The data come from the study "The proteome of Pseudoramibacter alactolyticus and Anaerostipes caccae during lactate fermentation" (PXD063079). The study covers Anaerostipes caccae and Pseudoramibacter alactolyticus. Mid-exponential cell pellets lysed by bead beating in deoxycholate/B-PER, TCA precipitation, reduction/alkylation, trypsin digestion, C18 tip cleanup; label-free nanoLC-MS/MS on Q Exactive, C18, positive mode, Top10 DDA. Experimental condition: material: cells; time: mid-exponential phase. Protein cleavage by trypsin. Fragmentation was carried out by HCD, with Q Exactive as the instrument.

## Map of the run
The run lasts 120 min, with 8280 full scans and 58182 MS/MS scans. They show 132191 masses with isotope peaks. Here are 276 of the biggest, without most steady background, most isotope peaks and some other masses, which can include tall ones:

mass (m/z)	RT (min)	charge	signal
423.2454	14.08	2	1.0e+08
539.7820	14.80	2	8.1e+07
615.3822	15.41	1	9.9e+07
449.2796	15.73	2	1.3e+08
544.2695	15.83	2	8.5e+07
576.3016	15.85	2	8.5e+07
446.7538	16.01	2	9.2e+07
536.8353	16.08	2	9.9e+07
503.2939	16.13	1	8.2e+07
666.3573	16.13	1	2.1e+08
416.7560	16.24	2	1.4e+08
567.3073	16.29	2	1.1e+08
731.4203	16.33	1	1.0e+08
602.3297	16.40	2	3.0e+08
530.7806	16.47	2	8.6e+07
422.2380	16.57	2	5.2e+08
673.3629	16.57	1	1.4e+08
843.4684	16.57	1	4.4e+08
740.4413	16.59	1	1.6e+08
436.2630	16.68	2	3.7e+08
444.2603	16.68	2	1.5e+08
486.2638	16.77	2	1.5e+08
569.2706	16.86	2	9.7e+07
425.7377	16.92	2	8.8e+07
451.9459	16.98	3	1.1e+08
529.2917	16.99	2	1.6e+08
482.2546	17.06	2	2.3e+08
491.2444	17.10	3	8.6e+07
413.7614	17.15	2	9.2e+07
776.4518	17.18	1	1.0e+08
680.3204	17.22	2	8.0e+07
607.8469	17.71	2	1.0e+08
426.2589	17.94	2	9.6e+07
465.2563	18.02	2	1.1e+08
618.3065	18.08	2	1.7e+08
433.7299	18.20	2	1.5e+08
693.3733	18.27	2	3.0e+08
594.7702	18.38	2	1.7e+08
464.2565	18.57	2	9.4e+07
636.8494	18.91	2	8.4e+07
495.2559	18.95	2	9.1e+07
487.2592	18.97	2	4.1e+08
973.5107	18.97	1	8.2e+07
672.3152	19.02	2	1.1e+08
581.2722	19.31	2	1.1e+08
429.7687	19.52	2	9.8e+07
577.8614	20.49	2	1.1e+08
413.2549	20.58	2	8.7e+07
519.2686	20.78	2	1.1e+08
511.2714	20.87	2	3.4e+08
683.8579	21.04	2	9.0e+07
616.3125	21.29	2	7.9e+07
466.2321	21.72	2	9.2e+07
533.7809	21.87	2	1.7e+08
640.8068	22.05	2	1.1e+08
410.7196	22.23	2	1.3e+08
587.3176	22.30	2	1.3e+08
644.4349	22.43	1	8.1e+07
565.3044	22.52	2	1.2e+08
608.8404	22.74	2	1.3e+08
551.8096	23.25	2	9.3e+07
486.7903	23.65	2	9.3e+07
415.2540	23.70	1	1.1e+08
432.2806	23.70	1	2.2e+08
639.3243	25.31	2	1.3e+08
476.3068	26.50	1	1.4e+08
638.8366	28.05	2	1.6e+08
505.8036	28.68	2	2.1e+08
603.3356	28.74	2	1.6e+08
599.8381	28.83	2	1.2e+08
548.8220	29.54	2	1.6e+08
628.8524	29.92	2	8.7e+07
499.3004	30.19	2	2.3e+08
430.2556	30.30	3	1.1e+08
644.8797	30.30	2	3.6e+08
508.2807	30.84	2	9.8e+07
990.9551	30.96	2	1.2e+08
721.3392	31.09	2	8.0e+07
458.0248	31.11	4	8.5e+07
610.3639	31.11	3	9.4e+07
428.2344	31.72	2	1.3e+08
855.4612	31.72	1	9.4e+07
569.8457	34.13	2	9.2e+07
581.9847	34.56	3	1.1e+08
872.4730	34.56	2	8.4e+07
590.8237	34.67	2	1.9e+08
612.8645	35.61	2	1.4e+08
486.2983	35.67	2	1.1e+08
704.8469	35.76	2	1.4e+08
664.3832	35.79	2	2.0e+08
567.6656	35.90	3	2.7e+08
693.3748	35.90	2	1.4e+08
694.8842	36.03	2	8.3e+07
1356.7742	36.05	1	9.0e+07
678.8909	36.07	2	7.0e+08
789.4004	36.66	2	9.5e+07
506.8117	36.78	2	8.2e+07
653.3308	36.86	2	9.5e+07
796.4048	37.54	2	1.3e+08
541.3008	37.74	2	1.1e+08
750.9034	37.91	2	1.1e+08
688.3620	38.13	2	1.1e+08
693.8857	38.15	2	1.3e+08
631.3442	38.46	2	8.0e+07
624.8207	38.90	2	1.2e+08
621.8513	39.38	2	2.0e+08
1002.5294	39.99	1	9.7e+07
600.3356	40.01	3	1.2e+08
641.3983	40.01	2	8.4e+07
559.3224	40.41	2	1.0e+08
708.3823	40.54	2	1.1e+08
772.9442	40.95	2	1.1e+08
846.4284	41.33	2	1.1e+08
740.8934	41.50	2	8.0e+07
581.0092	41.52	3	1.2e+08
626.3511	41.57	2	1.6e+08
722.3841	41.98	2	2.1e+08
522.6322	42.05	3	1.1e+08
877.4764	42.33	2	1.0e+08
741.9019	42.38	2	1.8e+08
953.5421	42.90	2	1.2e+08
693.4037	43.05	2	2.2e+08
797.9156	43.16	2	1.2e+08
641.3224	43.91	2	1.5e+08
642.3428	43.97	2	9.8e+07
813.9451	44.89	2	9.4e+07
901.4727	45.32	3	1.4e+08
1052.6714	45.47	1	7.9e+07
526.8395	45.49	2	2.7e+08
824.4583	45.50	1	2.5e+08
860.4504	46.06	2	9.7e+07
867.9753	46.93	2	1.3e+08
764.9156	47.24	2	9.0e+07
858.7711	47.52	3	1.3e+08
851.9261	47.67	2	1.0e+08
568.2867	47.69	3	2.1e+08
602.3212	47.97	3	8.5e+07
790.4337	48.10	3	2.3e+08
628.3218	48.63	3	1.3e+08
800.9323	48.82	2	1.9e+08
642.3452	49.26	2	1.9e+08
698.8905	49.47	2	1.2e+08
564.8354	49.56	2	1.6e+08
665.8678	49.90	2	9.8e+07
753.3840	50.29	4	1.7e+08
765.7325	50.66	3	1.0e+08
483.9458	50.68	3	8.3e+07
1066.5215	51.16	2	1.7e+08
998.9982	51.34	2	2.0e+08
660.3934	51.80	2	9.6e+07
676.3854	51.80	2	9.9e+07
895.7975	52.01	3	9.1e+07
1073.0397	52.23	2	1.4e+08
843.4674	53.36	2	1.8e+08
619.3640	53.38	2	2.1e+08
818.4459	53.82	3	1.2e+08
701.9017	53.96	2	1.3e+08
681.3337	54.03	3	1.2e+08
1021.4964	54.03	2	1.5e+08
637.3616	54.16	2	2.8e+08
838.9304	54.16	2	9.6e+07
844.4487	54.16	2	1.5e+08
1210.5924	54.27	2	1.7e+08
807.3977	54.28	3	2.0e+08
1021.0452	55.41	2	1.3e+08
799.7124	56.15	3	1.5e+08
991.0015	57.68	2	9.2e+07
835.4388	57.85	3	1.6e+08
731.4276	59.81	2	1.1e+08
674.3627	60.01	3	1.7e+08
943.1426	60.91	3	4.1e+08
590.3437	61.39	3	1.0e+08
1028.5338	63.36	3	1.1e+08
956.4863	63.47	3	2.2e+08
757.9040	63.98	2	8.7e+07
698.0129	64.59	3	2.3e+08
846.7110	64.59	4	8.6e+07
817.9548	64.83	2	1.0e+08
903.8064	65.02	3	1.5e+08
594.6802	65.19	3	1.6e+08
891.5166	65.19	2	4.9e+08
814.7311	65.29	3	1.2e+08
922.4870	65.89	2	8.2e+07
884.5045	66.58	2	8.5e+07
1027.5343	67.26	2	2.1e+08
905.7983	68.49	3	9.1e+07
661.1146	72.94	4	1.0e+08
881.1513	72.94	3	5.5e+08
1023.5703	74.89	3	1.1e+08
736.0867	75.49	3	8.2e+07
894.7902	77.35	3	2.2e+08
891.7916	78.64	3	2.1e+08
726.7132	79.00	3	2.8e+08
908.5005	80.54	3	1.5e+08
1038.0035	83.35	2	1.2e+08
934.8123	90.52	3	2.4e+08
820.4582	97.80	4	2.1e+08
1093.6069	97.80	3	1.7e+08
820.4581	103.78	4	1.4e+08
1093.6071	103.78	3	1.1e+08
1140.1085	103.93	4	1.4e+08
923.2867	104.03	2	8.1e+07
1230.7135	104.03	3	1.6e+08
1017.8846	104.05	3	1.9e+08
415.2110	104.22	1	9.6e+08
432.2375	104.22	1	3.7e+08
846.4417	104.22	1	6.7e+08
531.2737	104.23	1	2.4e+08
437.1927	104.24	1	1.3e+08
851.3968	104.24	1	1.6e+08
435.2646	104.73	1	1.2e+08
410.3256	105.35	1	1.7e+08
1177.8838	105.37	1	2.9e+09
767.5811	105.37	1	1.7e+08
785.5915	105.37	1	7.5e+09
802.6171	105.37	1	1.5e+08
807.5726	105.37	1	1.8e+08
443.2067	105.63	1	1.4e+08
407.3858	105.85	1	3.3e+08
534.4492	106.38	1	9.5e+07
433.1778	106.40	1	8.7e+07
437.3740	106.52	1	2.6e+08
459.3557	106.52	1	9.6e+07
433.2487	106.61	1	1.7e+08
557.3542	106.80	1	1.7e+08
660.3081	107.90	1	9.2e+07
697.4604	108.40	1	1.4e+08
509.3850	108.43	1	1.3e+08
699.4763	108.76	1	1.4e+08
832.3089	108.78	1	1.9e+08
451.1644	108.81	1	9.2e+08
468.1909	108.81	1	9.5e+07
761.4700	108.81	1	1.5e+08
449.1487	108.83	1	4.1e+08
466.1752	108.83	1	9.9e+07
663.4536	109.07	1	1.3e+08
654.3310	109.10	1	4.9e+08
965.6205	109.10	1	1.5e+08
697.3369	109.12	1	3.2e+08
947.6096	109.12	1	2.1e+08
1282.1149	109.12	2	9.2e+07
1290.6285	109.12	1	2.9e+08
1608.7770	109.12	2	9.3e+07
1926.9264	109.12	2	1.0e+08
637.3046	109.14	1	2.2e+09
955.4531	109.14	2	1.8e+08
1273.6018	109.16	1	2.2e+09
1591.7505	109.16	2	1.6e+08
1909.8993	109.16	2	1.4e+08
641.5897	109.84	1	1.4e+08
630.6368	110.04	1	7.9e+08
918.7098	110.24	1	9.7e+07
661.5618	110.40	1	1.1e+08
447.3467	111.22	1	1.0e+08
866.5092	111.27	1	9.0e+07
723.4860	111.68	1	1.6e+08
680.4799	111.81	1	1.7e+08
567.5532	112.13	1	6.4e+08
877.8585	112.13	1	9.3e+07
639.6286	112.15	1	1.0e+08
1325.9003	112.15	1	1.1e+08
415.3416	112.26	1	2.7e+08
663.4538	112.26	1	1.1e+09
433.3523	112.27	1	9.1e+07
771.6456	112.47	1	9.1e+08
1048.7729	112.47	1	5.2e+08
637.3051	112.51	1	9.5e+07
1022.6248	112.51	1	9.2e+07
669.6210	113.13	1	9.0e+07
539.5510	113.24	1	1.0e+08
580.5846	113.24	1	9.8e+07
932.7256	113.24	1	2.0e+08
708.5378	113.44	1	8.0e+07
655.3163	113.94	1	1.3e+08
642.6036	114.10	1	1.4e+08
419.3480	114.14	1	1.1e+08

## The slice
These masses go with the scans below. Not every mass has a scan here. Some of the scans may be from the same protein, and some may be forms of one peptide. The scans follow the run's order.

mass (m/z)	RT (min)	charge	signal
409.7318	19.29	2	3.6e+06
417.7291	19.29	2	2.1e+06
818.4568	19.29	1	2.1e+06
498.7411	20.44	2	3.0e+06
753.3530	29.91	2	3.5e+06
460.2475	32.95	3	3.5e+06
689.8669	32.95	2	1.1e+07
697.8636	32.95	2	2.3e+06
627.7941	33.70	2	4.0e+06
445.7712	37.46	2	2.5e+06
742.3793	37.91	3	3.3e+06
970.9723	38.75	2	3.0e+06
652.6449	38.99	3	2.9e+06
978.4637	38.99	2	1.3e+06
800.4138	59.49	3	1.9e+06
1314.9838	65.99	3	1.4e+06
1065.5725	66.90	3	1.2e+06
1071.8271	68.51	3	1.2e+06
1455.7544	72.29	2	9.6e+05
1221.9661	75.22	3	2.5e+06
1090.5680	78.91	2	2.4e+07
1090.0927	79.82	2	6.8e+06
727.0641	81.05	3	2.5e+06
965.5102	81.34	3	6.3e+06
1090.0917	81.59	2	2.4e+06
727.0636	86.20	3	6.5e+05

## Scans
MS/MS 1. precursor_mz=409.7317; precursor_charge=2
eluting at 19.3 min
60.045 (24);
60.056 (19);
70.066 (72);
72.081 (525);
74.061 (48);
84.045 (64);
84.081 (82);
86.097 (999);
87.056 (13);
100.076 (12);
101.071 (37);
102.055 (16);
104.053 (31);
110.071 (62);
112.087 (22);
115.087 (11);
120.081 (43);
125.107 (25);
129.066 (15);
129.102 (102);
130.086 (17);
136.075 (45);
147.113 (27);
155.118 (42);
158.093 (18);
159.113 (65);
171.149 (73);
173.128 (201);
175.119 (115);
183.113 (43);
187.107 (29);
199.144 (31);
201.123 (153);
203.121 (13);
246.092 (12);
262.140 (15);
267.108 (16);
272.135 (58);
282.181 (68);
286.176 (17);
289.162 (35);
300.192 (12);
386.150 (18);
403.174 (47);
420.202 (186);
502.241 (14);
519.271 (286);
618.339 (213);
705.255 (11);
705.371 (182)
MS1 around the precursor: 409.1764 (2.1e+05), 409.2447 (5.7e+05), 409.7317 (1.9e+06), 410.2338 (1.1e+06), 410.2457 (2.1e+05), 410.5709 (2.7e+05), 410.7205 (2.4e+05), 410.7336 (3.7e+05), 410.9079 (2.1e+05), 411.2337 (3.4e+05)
Ions assigned: y1 +R = 175.119, y2 +N = 289.162, y3 +M = 420.202, y4 +V = 519.271, y5 +V = 618.339, y6 +S = 705.371, b2 +LS = 201.123, b3 +V = 300.192, y1-NH3 = 158.093, y2-NH3 = 272.135, y3-NH3 = 403.174, y4-NH3 = 502.241, b2-H2O = 183.113, b3-H2O = 282.181, a2 = 173.128, int(SV-CO) = 159.113, int(VV-CO) = 171.149, int(SV) = 187.107, int(VV) = 199.144, int(MN) = 246.092, int(SVV) = 286.176, Imm-S = 60.045, Imm-V = 72.081, Imm-L/I = 86.097, Imm-N = 87.056, Imm-M = 104.053, Imm-R-NH3 = 112.087
Candidate: LSVVMNR
Confidence in the match: high, 99%
From: Cytidylate kinase (HMP0721_0653, E6MF70)

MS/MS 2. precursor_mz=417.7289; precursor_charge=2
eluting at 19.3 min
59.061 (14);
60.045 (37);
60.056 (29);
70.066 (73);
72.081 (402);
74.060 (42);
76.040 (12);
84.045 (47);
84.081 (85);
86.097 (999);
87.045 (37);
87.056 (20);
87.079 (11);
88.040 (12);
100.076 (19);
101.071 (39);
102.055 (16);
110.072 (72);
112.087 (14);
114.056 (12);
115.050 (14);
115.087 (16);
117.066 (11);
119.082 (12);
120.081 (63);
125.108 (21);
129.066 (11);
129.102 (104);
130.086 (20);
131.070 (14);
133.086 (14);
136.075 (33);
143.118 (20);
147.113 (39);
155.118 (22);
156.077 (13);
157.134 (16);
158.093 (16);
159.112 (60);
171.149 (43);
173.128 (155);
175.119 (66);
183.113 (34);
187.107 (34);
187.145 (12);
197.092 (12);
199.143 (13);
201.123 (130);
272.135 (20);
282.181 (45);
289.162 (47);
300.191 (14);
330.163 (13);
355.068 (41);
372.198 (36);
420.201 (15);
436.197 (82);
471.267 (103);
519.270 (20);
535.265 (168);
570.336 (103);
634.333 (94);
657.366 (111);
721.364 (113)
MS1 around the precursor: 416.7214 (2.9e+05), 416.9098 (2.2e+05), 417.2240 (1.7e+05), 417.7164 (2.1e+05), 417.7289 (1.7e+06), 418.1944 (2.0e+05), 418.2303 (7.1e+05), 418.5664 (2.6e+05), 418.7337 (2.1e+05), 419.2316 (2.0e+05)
Compared with scan 1, this peptide measures about 15.99 Da heavier. Shared peaks include that scan's b2, b3, y1 and y2. Shifted by that mass: that scan's y3 to 436.197, y4 to 535.265, y5 to 634.333, y6 to 721.364.
Ions assigned: y1 +R = 175.119, y2 +N = 289.162, y3 +M[+15.9949] = 436.197, y4 +V = 535.265, y5 +V = 634.333, y6 +S = 721.364, b2 +LS = 201.123, b3 +V = 300.191, y1-NH3 = 158.093, y2-NH3 = 272.135, y3-CH4SO = 372.198, y4-CH4SO = 471.267, y5-CH4SO = 570.336, y6-CH4SO = 657.366, b2-H2O = 183.113, b3-H2O = 282.181, a2 = 173.128, int(SV-CO) = 159.112, int(VV-CO) = 171.149, int(SV) = 187.107, int(VV) = 199.143, Imm-S = 60.045, Imm-V = 72.081, Imm-L/I = 86.097, Imm-N = 87.056, Imm-R-NH3 = 112.087
Candidate: LSVVM[+15.9949]NR
Confidence in the match: high, 99%
From: Cytidylate kinase (HMP0721_0653, E6MF70)

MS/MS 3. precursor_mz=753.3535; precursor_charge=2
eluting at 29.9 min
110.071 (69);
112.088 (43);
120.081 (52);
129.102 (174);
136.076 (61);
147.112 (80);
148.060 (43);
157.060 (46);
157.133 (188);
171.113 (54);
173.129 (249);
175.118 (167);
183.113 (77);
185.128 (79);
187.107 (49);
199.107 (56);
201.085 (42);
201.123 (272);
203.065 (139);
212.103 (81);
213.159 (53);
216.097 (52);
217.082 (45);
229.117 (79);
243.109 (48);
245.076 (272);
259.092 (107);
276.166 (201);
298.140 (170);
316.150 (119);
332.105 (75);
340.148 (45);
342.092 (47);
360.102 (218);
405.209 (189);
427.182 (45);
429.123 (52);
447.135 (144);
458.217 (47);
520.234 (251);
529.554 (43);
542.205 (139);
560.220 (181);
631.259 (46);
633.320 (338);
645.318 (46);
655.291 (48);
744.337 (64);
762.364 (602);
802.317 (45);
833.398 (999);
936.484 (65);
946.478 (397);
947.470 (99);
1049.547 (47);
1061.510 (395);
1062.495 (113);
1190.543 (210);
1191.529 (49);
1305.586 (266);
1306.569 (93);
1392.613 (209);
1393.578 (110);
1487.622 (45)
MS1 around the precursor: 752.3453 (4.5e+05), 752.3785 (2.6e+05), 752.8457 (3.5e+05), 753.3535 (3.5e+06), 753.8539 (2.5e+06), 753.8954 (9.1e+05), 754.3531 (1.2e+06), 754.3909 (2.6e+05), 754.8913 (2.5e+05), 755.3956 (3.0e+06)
Ions assigned: y1 +R = 175.118, y2 +T = 276.166, y3 +E = 405.209, y4 +D = 520.234, y5 +I = 633.320, y6 +E = 762.364, y7 +A = 833.398, y8 +L = 946.478, y9 +D = 1061.510, y10 +E = 1190.543, y11 +D = 1305.586, y12 +S = 1392.613, b2 +LS = 201.123, b3 +D = 316.150, b5 +ED = 560.220, b7 +LA = 744.337, b2-H2O = 183.113, b3-H2O = 298.140, b4-H2O = 427.182, b5-H2O = 542.205, b6-H2O = 655.291, a2 = 173.129, int(LA-CO) = 157.133, int(LA) = 185.128, int(AE) = 201.085, int(SD) = 203.065, int(DE-CO) = 217.082, int(DL) = 229.117, int(DE) = 245.076, int(DED-H2O) = 342.092, int(DED) = 360.102, int(SDED) = 447.135, Imm-R-NH3 = 112.088
Candidate: LSDEDLAEIDETR
Confidence in the match: high, 99%
From: Cytidylate kinase (HMP0721_0653, E6MF70)

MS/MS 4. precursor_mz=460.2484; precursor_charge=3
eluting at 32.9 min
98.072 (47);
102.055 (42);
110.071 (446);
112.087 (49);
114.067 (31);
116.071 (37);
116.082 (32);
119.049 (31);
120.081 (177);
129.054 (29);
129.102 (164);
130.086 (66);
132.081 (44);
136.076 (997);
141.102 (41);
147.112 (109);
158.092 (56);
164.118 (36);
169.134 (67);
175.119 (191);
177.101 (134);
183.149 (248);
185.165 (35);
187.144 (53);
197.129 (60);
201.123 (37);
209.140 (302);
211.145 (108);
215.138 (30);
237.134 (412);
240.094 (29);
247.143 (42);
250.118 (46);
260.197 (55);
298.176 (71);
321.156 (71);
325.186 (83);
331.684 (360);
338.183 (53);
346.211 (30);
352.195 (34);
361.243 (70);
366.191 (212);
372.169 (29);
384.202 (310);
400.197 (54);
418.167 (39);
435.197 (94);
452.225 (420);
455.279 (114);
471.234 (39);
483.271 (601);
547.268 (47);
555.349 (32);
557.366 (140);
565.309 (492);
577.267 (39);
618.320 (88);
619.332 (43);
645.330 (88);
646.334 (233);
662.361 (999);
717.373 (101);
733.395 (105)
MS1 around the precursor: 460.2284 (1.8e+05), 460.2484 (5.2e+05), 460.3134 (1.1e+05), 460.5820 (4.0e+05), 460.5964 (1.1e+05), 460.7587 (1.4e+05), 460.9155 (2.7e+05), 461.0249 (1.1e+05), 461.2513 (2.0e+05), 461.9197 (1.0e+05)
Ions assigned: y1 +R = 175.119, y2 +Y = 338.183, y3 +N = 452.225, y4 +L = 565.309, y5 +P = 662.361, y5(2+) = 331.684, y6 +A = 733.395, b2 +HV = 237.134, b3 +F = 384.202, b4 +V = 483.271, b5 +Y = 646.334, b6 +A = 717.373, y1-NH3 = 158.092, y2-NH3 = 321.156, y3-NH3 = 435.197, y5-NH3 = 645.330, b3-H2O = 366.191, a2 = 209.140, a4 = 455.279, int(PL-CO) = 183.149, int(PL) = 211.145, int(VF) = 247.143, int(PLN) = 325.186, int(VFV) = 346.211, Imm-H = 110.071, Imm-R-NH3 = 112.087, Imm-F = 120.081, Imm-Y = 136.076
Candidate: HVFVYAPLNYR
Confidence in the match: high, 99%
From: Cytidylate kinase (HMP0721_0653, E6MF70)

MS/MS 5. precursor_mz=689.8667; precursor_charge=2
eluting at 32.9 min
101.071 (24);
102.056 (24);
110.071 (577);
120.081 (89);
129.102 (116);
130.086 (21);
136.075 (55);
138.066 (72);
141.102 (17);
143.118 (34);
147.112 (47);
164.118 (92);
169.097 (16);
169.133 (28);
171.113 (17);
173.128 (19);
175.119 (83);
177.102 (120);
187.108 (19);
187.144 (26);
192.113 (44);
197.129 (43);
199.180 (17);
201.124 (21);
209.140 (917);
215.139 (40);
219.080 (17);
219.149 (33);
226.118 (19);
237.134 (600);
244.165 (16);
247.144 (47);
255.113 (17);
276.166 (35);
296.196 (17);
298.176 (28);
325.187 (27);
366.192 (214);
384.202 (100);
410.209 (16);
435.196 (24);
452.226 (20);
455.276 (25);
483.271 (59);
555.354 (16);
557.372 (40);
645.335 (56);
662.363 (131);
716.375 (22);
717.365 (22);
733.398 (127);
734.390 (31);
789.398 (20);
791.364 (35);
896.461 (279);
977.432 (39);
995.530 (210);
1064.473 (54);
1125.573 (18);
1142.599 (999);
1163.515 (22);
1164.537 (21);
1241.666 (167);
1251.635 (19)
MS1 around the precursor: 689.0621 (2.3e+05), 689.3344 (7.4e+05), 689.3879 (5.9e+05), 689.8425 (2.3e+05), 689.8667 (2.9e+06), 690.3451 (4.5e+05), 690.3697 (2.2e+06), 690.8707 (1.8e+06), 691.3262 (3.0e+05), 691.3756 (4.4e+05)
The same neutral mass as scan 4, at another charge and at about the same time. The peaks in common include scan 4's b2, b3, b4, b6, y1, y3, y5 and y6.
Ions assigned: y1 +R = 175.119, y3 +NY = 452.226, y5 +PL = 662.363, y6 +A = 733.398, y7 +Y = 896.461, y8 +V = 995.530, y9 +F = 1142.599, y10 +V = 1241.666, b2 +HV = 237.134, b3 +F = 384.202, b4 +V = 483.271, b6 +YA = 717.365, y3-NH3 = 435.196, y5-NH3 = 645.335, y6-NH3 = 716.375, y9-NH3 = 1125.573, b3-H2O = 366.192, a2 = 209.140, a4 = 455.276, int(AP-CO) = 141.102, int(AP) = 169.097, int(VF-CO) = 219.149, int(VF) = 247.144, int(PLN) = 325.187, int(FVY) = 410.209, Imm-H = 110.071, Imm-F = 120.081, Imm-Y = 136.075
Candidate: HVFVYAPLNYR
Confidence in the match: high, 99%
From: Cytidylate kinase (HMP0721_0653, E6MF70)

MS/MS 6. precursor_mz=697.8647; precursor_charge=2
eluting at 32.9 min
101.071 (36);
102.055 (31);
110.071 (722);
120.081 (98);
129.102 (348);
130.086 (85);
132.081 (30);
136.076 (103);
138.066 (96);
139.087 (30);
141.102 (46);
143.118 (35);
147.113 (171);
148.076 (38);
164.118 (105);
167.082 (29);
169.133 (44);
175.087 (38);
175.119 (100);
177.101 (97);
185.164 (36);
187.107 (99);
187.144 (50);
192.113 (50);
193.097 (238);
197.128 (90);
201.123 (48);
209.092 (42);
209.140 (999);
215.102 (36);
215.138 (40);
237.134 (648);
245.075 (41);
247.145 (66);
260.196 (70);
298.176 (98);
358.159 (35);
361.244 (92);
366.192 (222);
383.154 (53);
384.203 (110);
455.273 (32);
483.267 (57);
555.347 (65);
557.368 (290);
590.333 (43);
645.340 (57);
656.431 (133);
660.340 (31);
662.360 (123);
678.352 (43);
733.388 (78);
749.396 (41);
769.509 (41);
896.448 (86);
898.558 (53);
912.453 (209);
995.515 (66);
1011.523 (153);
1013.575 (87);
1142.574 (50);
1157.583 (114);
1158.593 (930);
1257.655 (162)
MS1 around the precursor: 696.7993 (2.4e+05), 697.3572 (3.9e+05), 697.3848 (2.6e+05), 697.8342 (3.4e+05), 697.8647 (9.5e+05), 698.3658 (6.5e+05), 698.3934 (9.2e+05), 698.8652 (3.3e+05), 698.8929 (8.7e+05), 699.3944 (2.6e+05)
Compared with scan 4, this peptide measures about 15.99 Da heavier. Shared peaks include that scan's b2, b3, b4 and y1. Shifted by that mass: that scan's y5 to 678.352, y6 to 749.396.
Ions assigned: y1 +R = 175.119, y5 = 678.352, y6 +A = 749.396, y7 +Y = 912.453, y8 +V = 1011.523, y9 +F = 1158.593, y10 +V = 1257.655, b2 +HV = 237.134, b3 +F = 384.203, b4 +V = 483.267, b3-H2O = 366.192, a2 = 209.140, a4 = 455.273, int(VF) = 247.145, int(AP[+15.9949]L) = 298.176, Imm-H = 110.071, Imm-F = 120.081, Imm-Y = 136.076
Candidate: HVFVYAP[+15.9949]LNYR
Confidence in the match: low, 60%
From: Cytidylate kinase (HMP0721_0653, E6MF70), if the peptide is right

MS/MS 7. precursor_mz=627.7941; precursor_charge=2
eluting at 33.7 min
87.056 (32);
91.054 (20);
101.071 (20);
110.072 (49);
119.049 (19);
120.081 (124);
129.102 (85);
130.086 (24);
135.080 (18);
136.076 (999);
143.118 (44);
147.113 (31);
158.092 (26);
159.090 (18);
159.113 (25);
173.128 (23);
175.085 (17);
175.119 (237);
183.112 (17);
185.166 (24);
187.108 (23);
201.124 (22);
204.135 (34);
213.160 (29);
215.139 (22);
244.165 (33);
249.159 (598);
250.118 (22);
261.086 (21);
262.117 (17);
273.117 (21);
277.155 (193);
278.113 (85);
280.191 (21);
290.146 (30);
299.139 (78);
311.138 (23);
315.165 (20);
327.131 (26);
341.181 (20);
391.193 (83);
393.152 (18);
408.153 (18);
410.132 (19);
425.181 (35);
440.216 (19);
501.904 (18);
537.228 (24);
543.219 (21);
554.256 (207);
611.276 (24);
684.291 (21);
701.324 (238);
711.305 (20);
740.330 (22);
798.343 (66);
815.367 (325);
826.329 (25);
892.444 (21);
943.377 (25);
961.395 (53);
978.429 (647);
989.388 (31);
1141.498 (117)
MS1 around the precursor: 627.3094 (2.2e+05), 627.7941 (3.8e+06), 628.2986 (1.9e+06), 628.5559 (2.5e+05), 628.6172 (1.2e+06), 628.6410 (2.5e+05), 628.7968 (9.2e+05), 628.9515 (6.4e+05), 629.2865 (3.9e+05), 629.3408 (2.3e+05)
Ions assigned: y1 +R = 175.119, y2 +D = 290.146, y3 +T = 391.193, y6 +NFY = 815.367, y7 +Y = 978.429, y8 +Y = 1141.498, b2 +LY = 277.155, b3 +Y = 440.216, b4 +N = 554.256, b5 +F = 701.324, y1-NH3 = 158.092, y2-NH3 = 273.117, y6-NH3 = 798.343, y7-NH3 = 961.395, a2 = 249.159, int(YN-CO) = 250.118, int(NF) = 262.117, int(YN) = 278.113, int(YY-CO) = 299.139, int(FY) = 311.138, int(YY) = 327.131, int(YNF) = 425.181, Imm-N = 87.056, Imm-F = 120.081, Imm-Y = 136.076
Candidate: LYYNFYTDR
Confidence in the match: high, 99%
From: Cytidylate kinase (HMP0721_0653, E6MF70)

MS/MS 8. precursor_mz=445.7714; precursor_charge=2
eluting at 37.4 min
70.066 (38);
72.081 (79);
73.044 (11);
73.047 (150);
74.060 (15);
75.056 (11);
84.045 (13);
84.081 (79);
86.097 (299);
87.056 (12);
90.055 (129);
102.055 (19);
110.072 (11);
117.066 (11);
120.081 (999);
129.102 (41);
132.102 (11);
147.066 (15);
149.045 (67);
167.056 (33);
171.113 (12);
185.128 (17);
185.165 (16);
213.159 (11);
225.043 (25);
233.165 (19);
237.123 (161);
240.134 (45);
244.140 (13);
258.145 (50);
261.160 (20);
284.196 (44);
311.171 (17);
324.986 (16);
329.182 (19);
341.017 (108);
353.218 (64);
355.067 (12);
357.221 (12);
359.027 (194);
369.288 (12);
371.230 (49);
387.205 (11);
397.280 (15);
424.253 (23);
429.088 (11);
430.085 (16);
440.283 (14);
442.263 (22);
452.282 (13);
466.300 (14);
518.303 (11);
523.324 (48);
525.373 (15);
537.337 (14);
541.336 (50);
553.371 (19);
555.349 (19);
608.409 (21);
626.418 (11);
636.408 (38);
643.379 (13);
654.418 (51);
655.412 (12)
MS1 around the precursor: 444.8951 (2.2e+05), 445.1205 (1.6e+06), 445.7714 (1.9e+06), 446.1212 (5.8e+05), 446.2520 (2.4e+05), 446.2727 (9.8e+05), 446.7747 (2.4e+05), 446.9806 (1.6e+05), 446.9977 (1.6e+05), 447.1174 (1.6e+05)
Ions assigned: y1 +A = 90.055, y2 +F = 237.123, b2 +EK = 258.145, b3 +I = 371.230, b5 +VA = 541.336, b6 +L = 654.418, b2-H2O = 240.134, b3-H2O = 353.218, b4-H2O = 452.282, b5-H2O = 523.324, b6-H2O = 636.408, a1 = 102.055, int(VA) = 171.113, int(AL) = 185.128, int(IV-CO) = 185.165, int(IV) = 213.159, int(LF-CO) = 233.165, int(LF) = 261.160, int(IVA) = 284.196, int(IVAL) = 397.280, Imm-V = 72.081, Imm-E-H2O = 84.045, Imm-K-NH3 = 84.081, Imm-L/I = 86.097, Imm-F = 120.081
Candidate: EKIVALFA
Confidence in the match: medium, 65%
From: Thioredoxin (trxA, E6MII7), if the peptide is right

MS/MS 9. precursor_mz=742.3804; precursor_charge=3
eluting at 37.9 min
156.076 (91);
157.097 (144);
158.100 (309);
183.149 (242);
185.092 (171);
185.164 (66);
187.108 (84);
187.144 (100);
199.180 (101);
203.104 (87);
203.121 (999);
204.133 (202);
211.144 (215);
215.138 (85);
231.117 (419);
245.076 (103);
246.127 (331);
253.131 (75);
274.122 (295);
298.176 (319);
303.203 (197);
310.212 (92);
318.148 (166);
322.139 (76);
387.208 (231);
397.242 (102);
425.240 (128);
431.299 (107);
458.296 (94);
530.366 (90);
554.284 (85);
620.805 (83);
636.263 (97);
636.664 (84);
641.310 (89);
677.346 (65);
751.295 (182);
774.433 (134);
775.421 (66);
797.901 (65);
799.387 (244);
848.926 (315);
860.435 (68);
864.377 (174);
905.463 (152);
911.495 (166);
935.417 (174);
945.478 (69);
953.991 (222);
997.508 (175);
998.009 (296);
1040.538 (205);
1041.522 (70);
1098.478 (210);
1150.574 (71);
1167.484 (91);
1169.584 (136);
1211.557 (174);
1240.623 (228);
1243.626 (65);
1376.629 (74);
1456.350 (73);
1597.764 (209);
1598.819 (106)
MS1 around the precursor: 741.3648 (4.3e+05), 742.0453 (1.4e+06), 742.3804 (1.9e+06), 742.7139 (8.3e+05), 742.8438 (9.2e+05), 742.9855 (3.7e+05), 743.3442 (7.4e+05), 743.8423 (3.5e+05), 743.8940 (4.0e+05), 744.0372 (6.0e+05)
Ions assigned: y2 +GK = 204.133, y3 +V = 303.203, y4 +K = 431.299, y5 +V = 530.366, y7 +DE = 774.433, y8 +H = 911.495, y9 +E = 1040.538, y10 +E = 1169.584, y11 +A = 1240.623, y11(2+) = 620.805, y12(2+) +I = 677.346, y14 +DE = 1597.764, y14(2+) = 799.387, y15(2+) +V = 848.926, y16(2+) +L = 905.463, y17(2+) +P = 953.991, y18(2+) +S = 997.508, b2 +MV = 231.117, b3 +S = 318.148, y2-NH3 = 187.108, y17-NH3(2+) = 945.478, a2 = 203.121, int(VG) = 157.097, int(PL-CO) = 183.149, int(SP) = 185.092, int(PL) = 211.144, int(DE) = 245.076, int(SPL) = 298.176, int(PLV) = 310.212, int(VSPL) = 397.242, int(PLVD) = 425.240, int(PLVDE) = 554.284, y18(2+) M+1 = 998.009
Candidate: MVSPLVDEIAEEHDEVKVGK as its M+1 isotope
Confidence in the match: high, 99%
From: Thioredoxin (trxA, E6MII7)

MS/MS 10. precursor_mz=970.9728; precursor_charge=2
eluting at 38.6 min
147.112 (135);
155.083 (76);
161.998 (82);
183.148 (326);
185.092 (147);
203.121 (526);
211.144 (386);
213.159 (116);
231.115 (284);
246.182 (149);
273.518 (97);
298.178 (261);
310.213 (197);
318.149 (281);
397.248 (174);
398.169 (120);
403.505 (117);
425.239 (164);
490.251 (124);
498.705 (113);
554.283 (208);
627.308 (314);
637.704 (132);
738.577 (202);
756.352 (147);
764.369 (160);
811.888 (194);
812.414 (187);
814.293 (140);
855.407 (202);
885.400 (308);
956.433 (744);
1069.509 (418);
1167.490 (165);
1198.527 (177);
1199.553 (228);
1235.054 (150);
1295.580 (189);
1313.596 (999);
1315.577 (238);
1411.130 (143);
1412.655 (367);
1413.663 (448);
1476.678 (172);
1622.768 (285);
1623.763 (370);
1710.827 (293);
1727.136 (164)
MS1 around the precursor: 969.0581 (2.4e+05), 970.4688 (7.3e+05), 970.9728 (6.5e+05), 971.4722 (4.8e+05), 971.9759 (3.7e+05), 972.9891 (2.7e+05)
Ions assigned: y1 +K = 147.112, y2 +V = 246.182, y4 +DE = 490.251, y5 +H = 627.308, y6 +E = 756.352, y7 +E = 885.400, y8 +A = 956.433, y9 +I = 1069.509, y11 +DE = 1313.596, y12 +V = 1412.655, y14 +PL = 1622.768, y14(2+) = 811.888, y15(2+) +S = 855.407, b2 +MV = 231.115, b3 +S = 318.149, y11-H2O = 1295.580, a2 = 203.121, int(PL-CO) = 183.148, int(SP) = 185.092, int(PL) = 211.144, int(LV) = 213.159, int(SPL) = 298.178, int(PLV) = 310.213, int(PLVD) = 425.239, int(PLVDE) = 554.283, y12 M+1 = 1413.663, y14 M+1 = 1623.763
Candidate: MVSPLVDEIAEEHDEVK as its M+1 isotope
Confidence in the match: high, 99%
From: Thioredoxin (trxA, E6MII7)

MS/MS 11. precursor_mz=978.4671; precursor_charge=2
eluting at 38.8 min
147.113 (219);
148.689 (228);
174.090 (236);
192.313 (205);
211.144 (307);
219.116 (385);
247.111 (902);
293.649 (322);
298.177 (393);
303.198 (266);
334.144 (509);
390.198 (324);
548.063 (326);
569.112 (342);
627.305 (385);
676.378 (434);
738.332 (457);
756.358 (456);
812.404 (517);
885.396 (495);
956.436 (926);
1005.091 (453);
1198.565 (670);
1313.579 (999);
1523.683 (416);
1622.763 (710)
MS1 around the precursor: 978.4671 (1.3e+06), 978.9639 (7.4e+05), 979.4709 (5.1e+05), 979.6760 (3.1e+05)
Ions assigned: y1 +K = 147.113, y5 = 627.305, y6 +E = 756.358, y7 +E = 885.396, y8 +A = 956.436, y10 +EI = 1198.565, y11 +D = 1313.579, y14 +PLV = 1622.763, b2 +M[+15.9949]V = 247.111, b3 +S = 334.144, y6-H2O = 738.332, a2 = 219.116, int(PL) = 211.144, int(SPL) = 298.177
Candidate: M[+15.9949]VSPLVDEIAEEHDEVK
Confidence in the match: high, 99%
From: Thioredoxin (trxA, E6MII7)

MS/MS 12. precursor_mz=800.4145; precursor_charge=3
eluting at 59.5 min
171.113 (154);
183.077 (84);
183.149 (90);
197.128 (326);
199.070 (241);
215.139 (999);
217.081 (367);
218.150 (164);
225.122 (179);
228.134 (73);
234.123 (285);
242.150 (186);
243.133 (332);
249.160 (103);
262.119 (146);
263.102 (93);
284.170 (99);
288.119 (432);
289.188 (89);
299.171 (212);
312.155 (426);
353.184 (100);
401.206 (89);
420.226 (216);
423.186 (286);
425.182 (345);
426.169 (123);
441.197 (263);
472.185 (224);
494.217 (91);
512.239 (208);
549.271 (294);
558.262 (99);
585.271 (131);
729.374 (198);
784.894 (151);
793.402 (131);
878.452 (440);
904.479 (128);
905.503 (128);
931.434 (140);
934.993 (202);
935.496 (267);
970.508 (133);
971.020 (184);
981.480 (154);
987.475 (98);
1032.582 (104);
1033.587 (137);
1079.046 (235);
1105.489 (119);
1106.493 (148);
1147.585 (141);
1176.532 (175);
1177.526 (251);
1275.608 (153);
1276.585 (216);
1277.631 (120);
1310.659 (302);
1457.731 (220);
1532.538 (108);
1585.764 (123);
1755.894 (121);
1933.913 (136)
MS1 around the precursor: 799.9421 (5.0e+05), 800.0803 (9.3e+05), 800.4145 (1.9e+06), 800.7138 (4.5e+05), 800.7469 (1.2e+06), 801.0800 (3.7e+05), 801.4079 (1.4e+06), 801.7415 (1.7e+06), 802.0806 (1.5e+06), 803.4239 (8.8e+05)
Ions assigned: y2 +AK = 218.150, y3 +A = 289.188, y4 +M = 420.226, y5 +E = 549.271, y8 +ELI = 904.479, y9 +K = 1032.582, y10 +D = 1147.585, y11 +Y = 1310.659, y12 +F = 1457.731, y12(2+) = 729.374, y13 +Q = 1585.764, y13(2+) = 793.402, y15 +GI = 1755.894, y15(2+) = 878.452, y16(2+) +L = 934.993, y17(2+) +A = 970.508, b2 +EL = 243.133, y13-NH3(2+) = 784.894, b2-H2O = 225.122, b3-H2O = 312.155, b4-H2O = 441.197, b5-H2O = 512.239, b17-NH3(2+) = 981.480, a2 = 215.139, int(LG) = 171.113, int(SE-H2O) = 199.070, int(SE) = 217.081, int(IQ) = 242.150, int(SEA) = 288.119, int(GIQ) = 299.171, y16(2+) M+1 = 935.496, y9 M+1 = 1033.587
Candidate: ELSEALGIQFYDKELIEMAAK as its M+1 isotope
Confidence in the match: high, 99%
From: Cytidylate kinase (HMP0721_0653, E6MF70)

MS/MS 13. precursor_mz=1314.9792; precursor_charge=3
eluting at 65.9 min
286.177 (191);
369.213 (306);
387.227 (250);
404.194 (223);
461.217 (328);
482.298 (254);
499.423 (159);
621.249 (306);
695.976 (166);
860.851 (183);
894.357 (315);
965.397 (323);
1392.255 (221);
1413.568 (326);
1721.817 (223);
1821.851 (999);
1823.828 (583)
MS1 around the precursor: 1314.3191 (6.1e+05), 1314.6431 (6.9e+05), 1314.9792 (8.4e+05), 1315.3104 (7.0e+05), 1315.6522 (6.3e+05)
Ions assigned: y3 +PC[+57.0215]K = 404.194, y4 +G = 461.217, y5 +C[+57.0215] = 621.249, y7 +SW = 894.357, y8 +A = 965.397, y11 +DFW = 1413.568, y15 = 1821.851, y29(2+) = 1721.817, b3 +SVV = 286.177, b4 +T = 387.227, b4-H2O = 369.213, b5-H2O = 482.298
Candidate: SVVTLTKDN[+0.9840]FESEVLQSNKPVLVDFWASWC[+57.0215]GPC[+57.0215]K as its M+1 isotope
Confidence in the match: very low, 35%
Not ruled out: SVVTLTKDNFESEVLQSN[+0.9840]KPVLVDFWASWC[+57.0215]GPC[+57.0215]K as its M+1 isotope - very low, 30%; SVVTLTKDNFESEVLQSNKPVLVDFWASWC[+57.0215]GPC[+57.0215]K as its M+2 isotope - very low, 15%; SVVTLTKDNFESEVLQ[+0.9840]SNKPVLVDFWASWC[+57.0215]GPC[+57.0215]K as its M+1 isotope - very low, 10%
A deamidated peptide is hard to tell from a heavier isotope of the unmodified one.
From: Thioredoxin (trxA, E6MII7)

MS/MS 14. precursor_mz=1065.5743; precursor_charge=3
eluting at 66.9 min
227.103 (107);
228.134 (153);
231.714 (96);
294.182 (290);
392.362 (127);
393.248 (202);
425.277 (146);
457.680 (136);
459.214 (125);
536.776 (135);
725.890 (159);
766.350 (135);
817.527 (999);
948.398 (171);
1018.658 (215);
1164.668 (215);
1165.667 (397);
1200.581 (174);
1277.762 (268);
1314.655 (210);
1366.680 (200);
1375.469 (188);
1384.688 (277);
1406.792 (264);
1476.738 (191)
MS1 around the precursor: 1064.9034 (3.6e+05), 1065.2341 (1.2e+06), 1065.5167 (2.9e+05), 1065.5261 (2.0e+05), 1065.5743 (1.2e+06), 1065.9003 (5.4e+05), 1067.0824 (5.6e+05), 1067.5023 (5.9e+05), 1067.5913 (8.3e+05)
Ions assigned: y2 +FK = 294.182, y3 +V = 393.248, y7 = 817.527, y10 +M[+15.9949]SI = 1164.668, y11 +I = 1277.762, b11 = 1200.581, b13 +LA = 1384.688, b13-H2O = 1366.680, int(IN) = 228.134, int(IPTL) = 425.277, y10 M+1 = 1165.667
Candidate: VGKINVDEESELAQQFQIM[+15.9949]SIPTLLVFK as its M+2 isotope
Confidence in the match: fairly high, 85%
From: Thioredoxin (trxA, E6MII7)

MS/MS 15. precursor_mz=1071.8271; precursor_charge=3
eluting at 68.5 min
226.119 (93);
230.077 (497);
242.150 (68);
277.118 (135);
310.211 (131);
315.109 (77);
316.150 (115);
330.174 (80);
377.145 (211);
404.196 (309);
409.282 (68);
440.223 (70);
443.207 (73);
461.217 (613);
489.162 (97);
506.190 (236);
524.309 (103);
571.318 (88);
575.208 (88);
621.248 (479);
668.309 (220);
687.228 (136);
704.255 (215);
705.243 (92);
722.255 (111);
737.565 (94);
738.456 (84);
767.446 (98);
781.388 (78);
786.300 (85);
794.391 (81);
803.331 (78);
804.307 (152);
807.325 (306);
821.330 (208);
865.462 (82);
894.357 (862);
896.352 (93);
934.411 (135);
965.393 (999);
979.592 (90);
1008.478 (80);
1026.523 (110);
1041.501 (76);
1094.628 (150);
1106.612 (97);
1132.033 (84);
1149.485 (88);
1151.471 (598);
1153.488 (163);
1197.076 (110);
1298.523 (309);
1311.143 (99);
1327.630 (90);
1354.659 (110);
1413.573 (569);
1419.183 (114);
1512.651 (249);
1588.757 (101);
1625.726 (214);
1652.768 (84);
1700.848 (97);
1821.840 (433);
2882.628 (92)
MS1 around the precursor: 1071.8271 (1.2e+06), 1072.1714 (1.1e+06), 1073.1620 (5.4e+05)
Ions assigned: y3 +PC[+57.0215]K = 404.196, y4 +G = 461.217, y5 +C[+57.0215] = 621.248, y6 +W = 807.325, y7 +S = 894.357, y8 +A = 965.393, y9 +W = 1151.471, y10 +F = 1298.523, y11 +D = 1413.573, y12 +V = 1512.651, y13 +L = 1625.726, y15 +PV = 1821.840, y20(2+) = 1197.076, y22(2+) +EV = 1311.143, y23(2+) +S = 1354.659, y24(2+) +E = 1419.183, b2 +DN = 230.077, b3 +F = 377.145, b4 +E = 506.190, b6 +SE = 722.255, b7 +V = 821.330, b8 +L = 934.411, b10 +QS = 1149.485, b14 = 1588.757, y4-H2O = 443.207, y19-NH3(2+) = 1132.033, b4-NH3 = 489.162, b5-H2O = 575.208, b6-H2O = 704.255, b6-NH3 = 705.243, b7-H2O = 803.331, b7-NH3 = 804.307, int(LQ) = 242.150, int(FE) = 277.118, int(PVL) = 310.211, int(C[+57.0215]GP) = 315.109, int(SEV) = 316.150, int(PVLV) = 409.282, int(PVLVD) = 524.309
Candidate: DNFESEVLQSN[+0.9840]KPVLVDFWASWC[+57.0215]GPC[+57.0215]K
Confidence in the match: medium, 70%
Not ruled out: DNFESEVLQ[+0.9840]SNKPVLVDFWASWC[+57.0215]GPC[+57.0215]K - very low, 20%
The site of the modification is ambiguous.
From: Thioredoxin (trxA, E6MII7)

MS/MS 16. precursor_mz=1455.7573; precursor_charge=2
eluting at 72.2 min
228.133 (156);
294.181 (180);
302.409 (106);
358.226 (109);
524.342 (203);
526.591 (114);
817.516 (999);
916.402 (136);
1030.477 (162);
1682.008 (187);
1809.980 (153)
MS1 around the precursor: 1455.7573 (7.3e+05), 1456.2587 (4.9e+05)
Ions assigned: y2 +FK = 294.181, y7 = 817.516, b2 +IN = 228.133, b8 = 916.402, int(PTLLV) = 524.342
Candidate: INVDEESELAQQFQIM[+15.9949]SIPTLLVFK as its M+2 isotope
Confidence in the match: low, 45%
From: Thioredoxin (trxA, E6MII7), if the peptide is right

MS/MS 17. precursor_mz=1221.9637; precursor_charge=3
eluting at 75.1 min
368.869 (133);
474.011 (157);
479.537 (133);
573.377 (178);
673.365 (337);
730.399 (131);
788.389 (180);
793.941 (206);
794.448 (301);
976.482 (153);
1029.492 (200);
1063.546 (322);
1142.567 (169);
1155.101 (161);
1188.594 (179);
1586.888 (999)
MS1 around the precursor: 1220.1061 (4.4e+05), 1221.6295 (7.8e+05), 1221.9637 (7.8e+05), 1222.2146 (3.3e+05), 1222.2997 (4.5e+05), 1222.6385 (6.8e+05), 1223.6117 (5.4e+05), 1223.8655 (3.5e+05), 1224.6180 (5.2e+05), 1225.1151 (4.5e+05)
Ions assigned: y6 = 673.365, y7 +D = 788.389, y9 +FK = 1063.546, y14 = 1586.888, y14(2+) = 793.941, b9 = 1029.492, y14(2+) M+1 = 794.448
Candidate: INVDEESELAQQFQIMSIPTLLVFKDGEIAQR as its M+2 isotope
Confidence in the match: very low, 25%
Not ruled out: IN[+0.9840]VDEESELAQQFQIMSIPTLLVFKDGEIAQR as its M+1 isotope - very low, 20%
A deamidated peptide is hard to tell from a heavier isotope of the unmodified one.
From: Thioredoxin (trxA, E6MII7), if the peptide is right

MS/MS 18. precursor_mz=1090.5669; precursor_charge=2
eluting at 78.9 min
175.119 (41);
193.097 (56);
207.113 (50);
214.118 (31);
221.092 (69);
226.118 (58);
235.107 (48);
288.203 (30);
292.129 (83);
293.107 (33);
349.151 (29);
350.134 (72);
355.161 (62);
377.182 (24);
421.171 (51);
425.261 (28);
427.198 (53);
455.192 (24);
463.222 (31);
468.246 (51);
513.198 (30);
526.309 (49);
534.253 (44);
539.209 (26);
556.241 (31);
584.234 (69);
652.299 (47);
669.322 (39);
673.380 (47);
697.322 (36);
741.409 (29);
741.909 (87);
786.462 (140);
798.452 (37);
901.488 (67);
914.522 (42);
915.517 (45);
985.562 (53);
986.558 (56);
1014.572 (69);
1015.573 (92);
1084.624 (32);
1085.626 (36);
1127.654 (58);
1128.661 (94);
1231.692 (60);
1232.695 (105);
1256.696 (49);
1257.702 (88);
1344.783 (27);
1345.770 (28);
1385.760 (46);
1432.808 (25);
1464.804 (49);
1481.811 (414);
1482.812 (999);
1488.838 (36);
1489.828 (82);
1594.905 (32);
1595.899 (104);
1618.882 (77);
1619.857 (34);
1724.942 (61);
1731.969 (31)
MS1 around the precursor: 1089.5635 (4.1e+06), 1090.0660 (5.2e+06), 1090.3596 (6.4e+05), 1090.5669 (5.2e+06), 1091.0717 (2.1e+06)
Ions assigned: none made
Candidate: none found

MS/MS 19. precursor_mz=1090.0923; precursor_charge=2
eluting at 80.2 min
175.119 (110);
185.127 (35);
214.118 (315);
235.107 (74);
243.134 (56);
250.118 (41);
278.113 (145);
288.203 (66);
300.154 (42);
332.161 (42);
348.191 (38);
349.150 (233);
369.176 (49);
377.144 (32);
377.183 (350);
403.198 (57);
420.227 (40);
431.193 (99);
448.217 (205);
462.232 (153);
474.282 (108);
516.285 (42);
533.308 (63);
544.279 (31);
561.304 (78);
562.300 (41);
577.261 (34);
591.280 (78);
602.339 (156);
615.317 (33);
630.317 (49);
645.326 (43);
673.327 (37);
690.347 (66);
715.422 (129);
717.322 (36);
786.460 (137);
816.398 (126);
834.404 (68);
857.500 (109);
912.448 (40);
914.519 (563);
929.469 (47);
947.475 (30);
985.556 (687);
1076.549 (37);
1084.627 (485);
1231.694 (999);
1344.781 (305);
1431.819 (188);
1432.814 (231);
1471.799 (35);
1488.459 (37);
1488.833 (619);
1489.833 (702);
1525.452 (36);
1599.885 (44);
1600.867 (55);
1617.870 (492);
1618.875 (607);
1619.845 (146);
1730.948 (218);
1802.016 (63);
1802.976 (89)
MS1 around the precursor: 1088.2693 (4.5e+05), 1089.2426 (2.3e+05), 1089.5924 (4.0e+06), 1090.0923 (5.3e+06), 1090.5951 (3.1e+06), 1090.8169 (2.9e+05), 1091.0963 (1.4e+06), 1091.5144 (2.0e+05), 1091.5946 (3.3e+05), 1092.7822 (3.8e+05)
Ions assigned: y1 +R = 175.119, y2 +L = 288.203, y3 +W = 474.282, y4 +Q = 602.339, y5 +I = 715.422, y6 +A = 786.460, y7 +A = 857.500, y8 +G = 914.519, y9 +A = 985.556, y10 +V = 1084.627, y11 +F = 1231.694, y12 +I = 1344.781, y13 +S = 1431.819, y14 +G = 1488.833, y15 +E = 1617.870, y16 +L = 1730.948, y17 +A = 1802.016, b2 +VN = 214.118, b3 +Y = 377.183, b4 +A = 448.217, b5 +L = 561.304, b6 +E = 690.347, b8 +GS = 834.404, b9 +I = 947.475, y14-NH3 = 1471.799, y15-H2O = 1599.885, y15-NH3 = 1600.867, b4-NH3 = 431.193, b5-NH3 = 544.279, b6-NH3 = 673.327, b8-H2O = 816.398, b9-H2O = 929.469, b10-H2O = 1076.549, a4 = 420.227, a5 = 533.308, int(AL) = 185.127, int(YA) = 235.107, int(LE) = 243.134, int(NY-CO) = 250.118, int(NY) = 278.113, int(LEG) = 300.154, int(YAL) = 348.191, int(NYA) = 349.150, int(NYAL) = 462.232, y13 M+1 = 1432.814, y14 M+1 = 1489.833, y15 M+1 = 1618.875
Candidate: VNYALEGSIFVAGAAIQWLR as its M+1 isotope
Confidence in the match: fairly high, 90%
From: Glycerol kinase (glpK, E6MJW5)

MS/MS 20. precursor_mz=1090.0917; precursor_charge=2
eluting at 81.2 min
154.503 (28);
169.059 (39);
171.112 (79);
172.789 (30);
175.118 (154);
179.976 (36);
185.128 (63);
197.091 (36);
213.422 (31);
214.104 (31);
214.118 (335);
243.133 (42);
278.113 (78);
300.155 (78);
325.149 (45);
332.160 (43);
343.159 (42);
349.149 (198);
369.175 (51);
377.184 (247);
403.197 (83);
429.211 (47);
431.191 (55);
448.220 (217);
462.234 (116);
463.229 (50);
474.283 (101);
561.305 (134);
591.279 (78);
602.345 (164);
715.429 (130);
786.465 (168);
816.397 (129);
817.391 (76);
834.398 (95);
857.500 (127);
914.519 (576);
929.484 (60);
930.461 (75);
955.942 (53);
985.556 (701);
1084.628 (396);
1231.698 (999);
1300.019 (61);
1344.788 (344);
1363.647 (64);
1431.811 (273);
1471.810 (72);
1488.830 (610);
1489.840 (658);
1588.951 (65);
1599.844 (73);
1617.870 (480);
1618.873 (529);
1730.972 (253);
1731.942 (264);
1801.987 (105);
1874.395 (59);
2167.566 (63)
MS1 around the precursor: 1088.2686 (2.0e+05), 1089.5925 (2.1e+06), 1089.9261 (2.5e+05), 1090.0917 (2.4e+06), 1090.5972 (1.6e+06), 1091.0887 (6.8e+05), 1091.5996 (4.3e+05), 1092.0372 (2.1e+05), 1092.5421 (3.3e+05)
Ions assigned: y1 +R = 175.118, y3 +WL = 474.283, y4 +Q = 602.345, y5 +I = 715.429, y6 +A = 786.465, y7 +A = 857.500, y8 +G = 914.519, y9 +A = 985.556, y10 +V = 1084.628, y11 +F = 1231.698, y12 +I = 1344.788, y13 +S = 1431.811, y14 +G = 1488.830, y15 +E = 1617.870, y16 +L = 1730.972, y17 +A = 1801.987, b2 +VN = 214.118, b3 +Y = 377.184, b4 +A = 448.220, b5 +L = 561.305, b8 +EGS = 834.398, y14-NH3 = 1471.810, y15-H2O = 1599.844, b2-NH3 = 197.091, b4-NH3 = 431.191, b8-H2O = 816.397, b9-H2O = 929.484, b9-NH3 = 930.461, int(VA) = 171.112, int(AL) = 185.128, int(LE) = 243.133, int(NY) = 278.113, int(LEG) = 300.155, int(NYA) = 349.149, int(NYAL) = 462.234, y14 M+1 = 1489.840, y15 M+1 = 1618.873
Candidate: VNYALEGSIFVAGAAIQWLR as its M+1 isotope
Confidence in the match: fairly high, 90%
From: Glycerol kinase (glpK, E6MJW5)

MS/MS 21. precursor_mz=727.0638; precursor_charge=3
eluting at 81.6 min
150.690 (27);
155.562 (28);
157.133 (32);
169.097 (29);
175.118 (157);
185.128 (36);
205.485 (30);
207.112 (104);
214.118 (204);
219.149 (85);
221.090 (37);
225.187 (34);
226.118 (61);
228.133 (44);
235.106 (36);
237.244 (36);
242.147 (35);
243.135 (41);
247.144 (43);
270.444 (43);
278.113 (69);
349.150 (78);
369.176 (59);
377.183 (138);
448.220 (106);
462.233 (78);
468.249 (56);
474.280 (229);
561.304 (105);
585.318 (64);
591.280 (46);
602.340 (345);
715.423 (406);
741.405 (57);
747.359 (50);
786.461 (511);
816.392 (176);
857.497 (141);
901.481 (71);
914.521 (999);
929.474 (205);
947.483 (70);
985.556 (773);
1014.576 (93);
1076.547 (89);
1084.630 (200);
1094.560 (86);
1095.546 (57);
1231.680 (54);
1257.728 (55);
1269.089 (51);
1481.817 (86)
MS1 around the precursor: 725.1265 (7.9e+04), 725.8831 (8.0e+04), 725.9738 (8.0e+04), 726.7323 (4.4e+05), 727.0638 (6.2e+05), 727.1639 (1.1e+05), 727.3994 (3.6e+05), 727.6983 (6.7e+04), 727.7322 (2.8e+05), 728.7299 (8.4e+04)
Ions assigned: y1 +R = 175.118, y3 +WL = 474.280, y4 +Q = 602.340, y5 +I = 715.423, y6 +A = 786.461, y7 +A = 857.497, y8 +G = 914.521, y9 +A = 985.556, y10 +V = 1084.630, y11 +F = 1231.680, b2 +VN = 214.118, b3 +Y = 377.183, b4 +A = 448.220, b5 +L = 561.304, b7 +EG = 747.359, b9 +SI = 947.483, b10 +F = 1094.560, y4-NH3 = 585.318, b8-H2O = 816.392, b9-H2O = 929.474, b10-H2O = 1076.547, int(AL-CO) = 157.133, int(AL) = 185.128, int(YA-CO) = 207.112, int(FV-CO) = 219.149, int(VAG) = 228.133, int(YA) = 235.106, int(LE) = 243.135, int(FV) = 247.144, int(NY) = 278.113, int(NYA) = 349.150, int(NYAL) = 462.233
Candidate: VNYALEGSIFVAGAAIQWLR as its M+1 isotope
Confidence in the match: fairly high, 90%
From: Glycerol kinase (glpK, E6MJW5)

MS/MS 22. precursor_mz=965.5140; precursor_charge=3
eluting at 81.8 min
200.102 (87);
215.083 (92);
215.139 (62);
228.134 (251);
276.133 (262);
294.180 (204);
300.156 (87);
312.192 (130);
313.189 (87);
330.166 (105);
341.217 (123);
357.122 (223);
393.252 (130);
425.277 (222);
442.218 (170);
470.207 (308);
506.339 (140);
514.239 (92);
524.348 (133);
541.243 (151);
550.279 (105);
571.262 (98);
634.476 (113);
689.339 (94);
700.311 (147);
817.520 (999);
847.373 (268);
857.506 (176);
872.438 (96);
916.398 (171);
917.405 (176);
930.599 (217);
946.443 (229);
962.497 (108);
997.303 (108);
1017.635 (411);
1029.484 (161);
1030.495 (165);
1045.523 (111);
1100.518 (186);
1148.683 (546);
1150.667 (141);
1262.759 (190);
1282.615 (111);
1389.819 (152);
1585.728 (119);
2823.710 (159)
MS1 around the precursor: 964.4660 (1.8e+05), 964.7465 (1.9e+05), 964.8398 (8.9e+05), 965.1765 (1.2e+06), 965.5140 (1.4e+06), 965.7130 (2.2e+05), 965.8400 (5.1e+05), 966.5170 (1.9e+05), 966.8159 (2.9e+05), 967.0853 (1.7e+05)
Ions assigned: y2 +FK = 294.180, y3 +V = 393.252, y4 +L = 506.339, y7 +PTL = 817.520, y8 +I = 930.599, y9 +S = 1017.635, y10 +M = 1148.683, y12 +QI = 1389.819, b2 +IN = 228.134, b5 +VDE = 571.262, b6 +E = 700.311, b8 +SE = 916.398, b9 +L = 1029.484, b10 +A = 1100.518, int(AQ) = 200.102, int(TL) = 215.139, int(QF) = 276.133, int(IPT) = 312.192, int(LAQ) = 313.189, int(SEL) = 330.166, int(IPTL) = 425.277, int(PTLLV) = 524.348, b8 M+1 = 917.405, b9 M+1 = 1030.495
Candidate: INVDEESELAQQFQIMSIPTLLVFK as its M+2 isotope
Confidence in the match: high, 98%
From: Thioredoxin (trxA, E6MII7)

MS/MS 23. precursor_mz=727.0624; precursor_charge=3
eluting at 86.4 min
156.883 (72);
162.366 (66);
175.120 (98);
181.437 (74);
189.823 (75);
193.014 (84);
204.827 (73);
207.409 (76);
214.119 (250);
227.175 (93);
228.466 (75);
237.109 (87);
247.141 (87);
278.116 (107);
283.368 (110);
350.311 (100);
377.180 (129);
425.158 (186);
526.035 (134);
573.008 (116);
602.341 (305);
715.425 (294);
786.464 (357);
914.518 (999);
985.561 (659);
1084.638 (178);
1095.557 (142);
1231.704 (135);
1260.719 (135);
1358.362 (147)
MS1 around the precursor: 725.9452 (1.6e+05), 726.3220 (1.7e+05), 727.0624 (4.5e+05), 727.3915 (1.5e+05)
Ions assigned: y1 +R = 175.120, y4 +QWL = 602.341, y5 +I = 715.425, y6 +A = 786.464, y8 +GA = 914.518, y9 +A = 985.561, y10 +V = 1084.638, y11 +F = 1231.704, b2 +VN = 214.119, b3 +Y = 377.180, int(NY) = 278.116
Candidate: VNYALEGSIFVAGAAIQWLR as its M+1 isotope
Confidence in the match: fairly high, 90%
From: Glycerol kinase (glpK, E6MJW5)

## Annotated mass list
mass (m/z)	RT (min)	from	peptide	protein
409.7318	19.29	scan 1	LSVVMNR	Cytidylate kinase (E6MF70)
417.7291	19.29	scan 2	LSVVM[+15.9949]NR	Cytidylate kinase (E6MF70)
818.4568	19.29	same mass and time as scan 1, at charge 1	LSVVMNR	Cytidylate kinase (E6MF70)
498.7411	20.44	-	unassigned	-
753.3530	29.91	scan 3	LSDEDLAEIDETR	Cytidylate kinase (E6MF70)
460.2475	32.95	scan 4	HVFVYAPLNYR	Cytidylate kinase (E6MF70)
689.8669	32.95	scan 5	HVFVYAPLNYR	Cytidylate kinase (E6MF70)
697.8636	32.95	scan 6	HVFVYAP[+15.9949]LNYR (uncertain)	Cytidylate kinase (E6MF70), if the peptide is right
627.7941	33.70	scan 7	LYYNFYTDR	Cytidylate kinase (E6MF70)
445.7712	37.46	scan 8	EKIVALFA (uncertain)	trxA, if the peptide is right
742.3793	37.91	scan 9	MVSPLVDEIAEEHDEVKVGK as its M+1 isotope	trxA
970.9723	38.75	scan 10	MVSPLVDEIAEEHDEVK as its M+1 isotope	trxA
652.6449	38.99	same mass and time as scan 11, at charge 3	M[+15.9949]VSPLVDEIAEEHDEVK	trxA
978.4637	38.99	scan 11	M[+15.9949]VSPLVDEIAEEHDEVK	trxA
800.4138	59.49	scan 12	ELSEALGIQFYDKELIEMAAK as its M+1 isotope	Cytidylate kinase (E6MF70)
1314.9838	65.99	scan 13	SVVTLTKDN[+0.9840]FESEVLQSNKPVLVDFWASWC[+57.0215]GPC[+57.0215]K as its M+1 isotope (uncertain)	trxA
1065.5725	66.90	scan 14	VGKINVDEESELAQQFQIM[+15.9949]SIPTLLVFK as its M+2 isotope	trxA
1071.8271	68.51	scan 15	DNFESEVLQSN[+0.9840]KPVLVDFWASWC[+57.0215]GPC[+57.0215]K (site uncertain)	trxA
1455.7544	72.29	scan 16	INVDEESELAQQFQIM[+15.9949]SIPTLLVFK as its M+2 isotope (only a guess)	trxA, if the peptide is right
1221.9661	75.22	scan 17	INVDEESELAQQFQIMSIPTLLVFKDGEIAQR as its M+2 isotope (only a guess)	trxA, if the peptide is right
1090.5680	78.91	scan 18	unassigned	-
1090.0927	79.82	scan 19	VNYALEGSIFVAGAAIQWLR as its M+1 isotope	glpK
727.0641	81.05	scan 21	VNYALEGSIFVAGAAIQWLR as its M+1 isotope	glpK
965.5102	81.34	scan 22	INVDEESELAQQFQIMSIPTLLVFK as its M+2 isotope	trxA
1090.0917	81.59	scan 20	VNYALEGSIFVAGAAIQWLR as its M+1 isotope	glpK
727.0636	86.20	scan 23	VNYALEGSIFVAGAAIQWLR as its M+1 isotope	glpK

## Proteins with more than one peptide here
- Scans 1, 2, 3, 4, 5, 7 and 12: 5 peptides of Cytidylate kinase (HMP0721_0653, E6MF70). These scans cover residues 21-41, 45-57, 120-137 and 158-166 of its 199 residues. Scan 6 may belong here too.
- Scans 9, 10, 11, 13, 14, 15 and 22: 6 peptides of Thioredoxin (trxA, E6MII7). These scans cover residues 2-80 of its 102 residues. Scans 8, 16 and 17 may belong here too.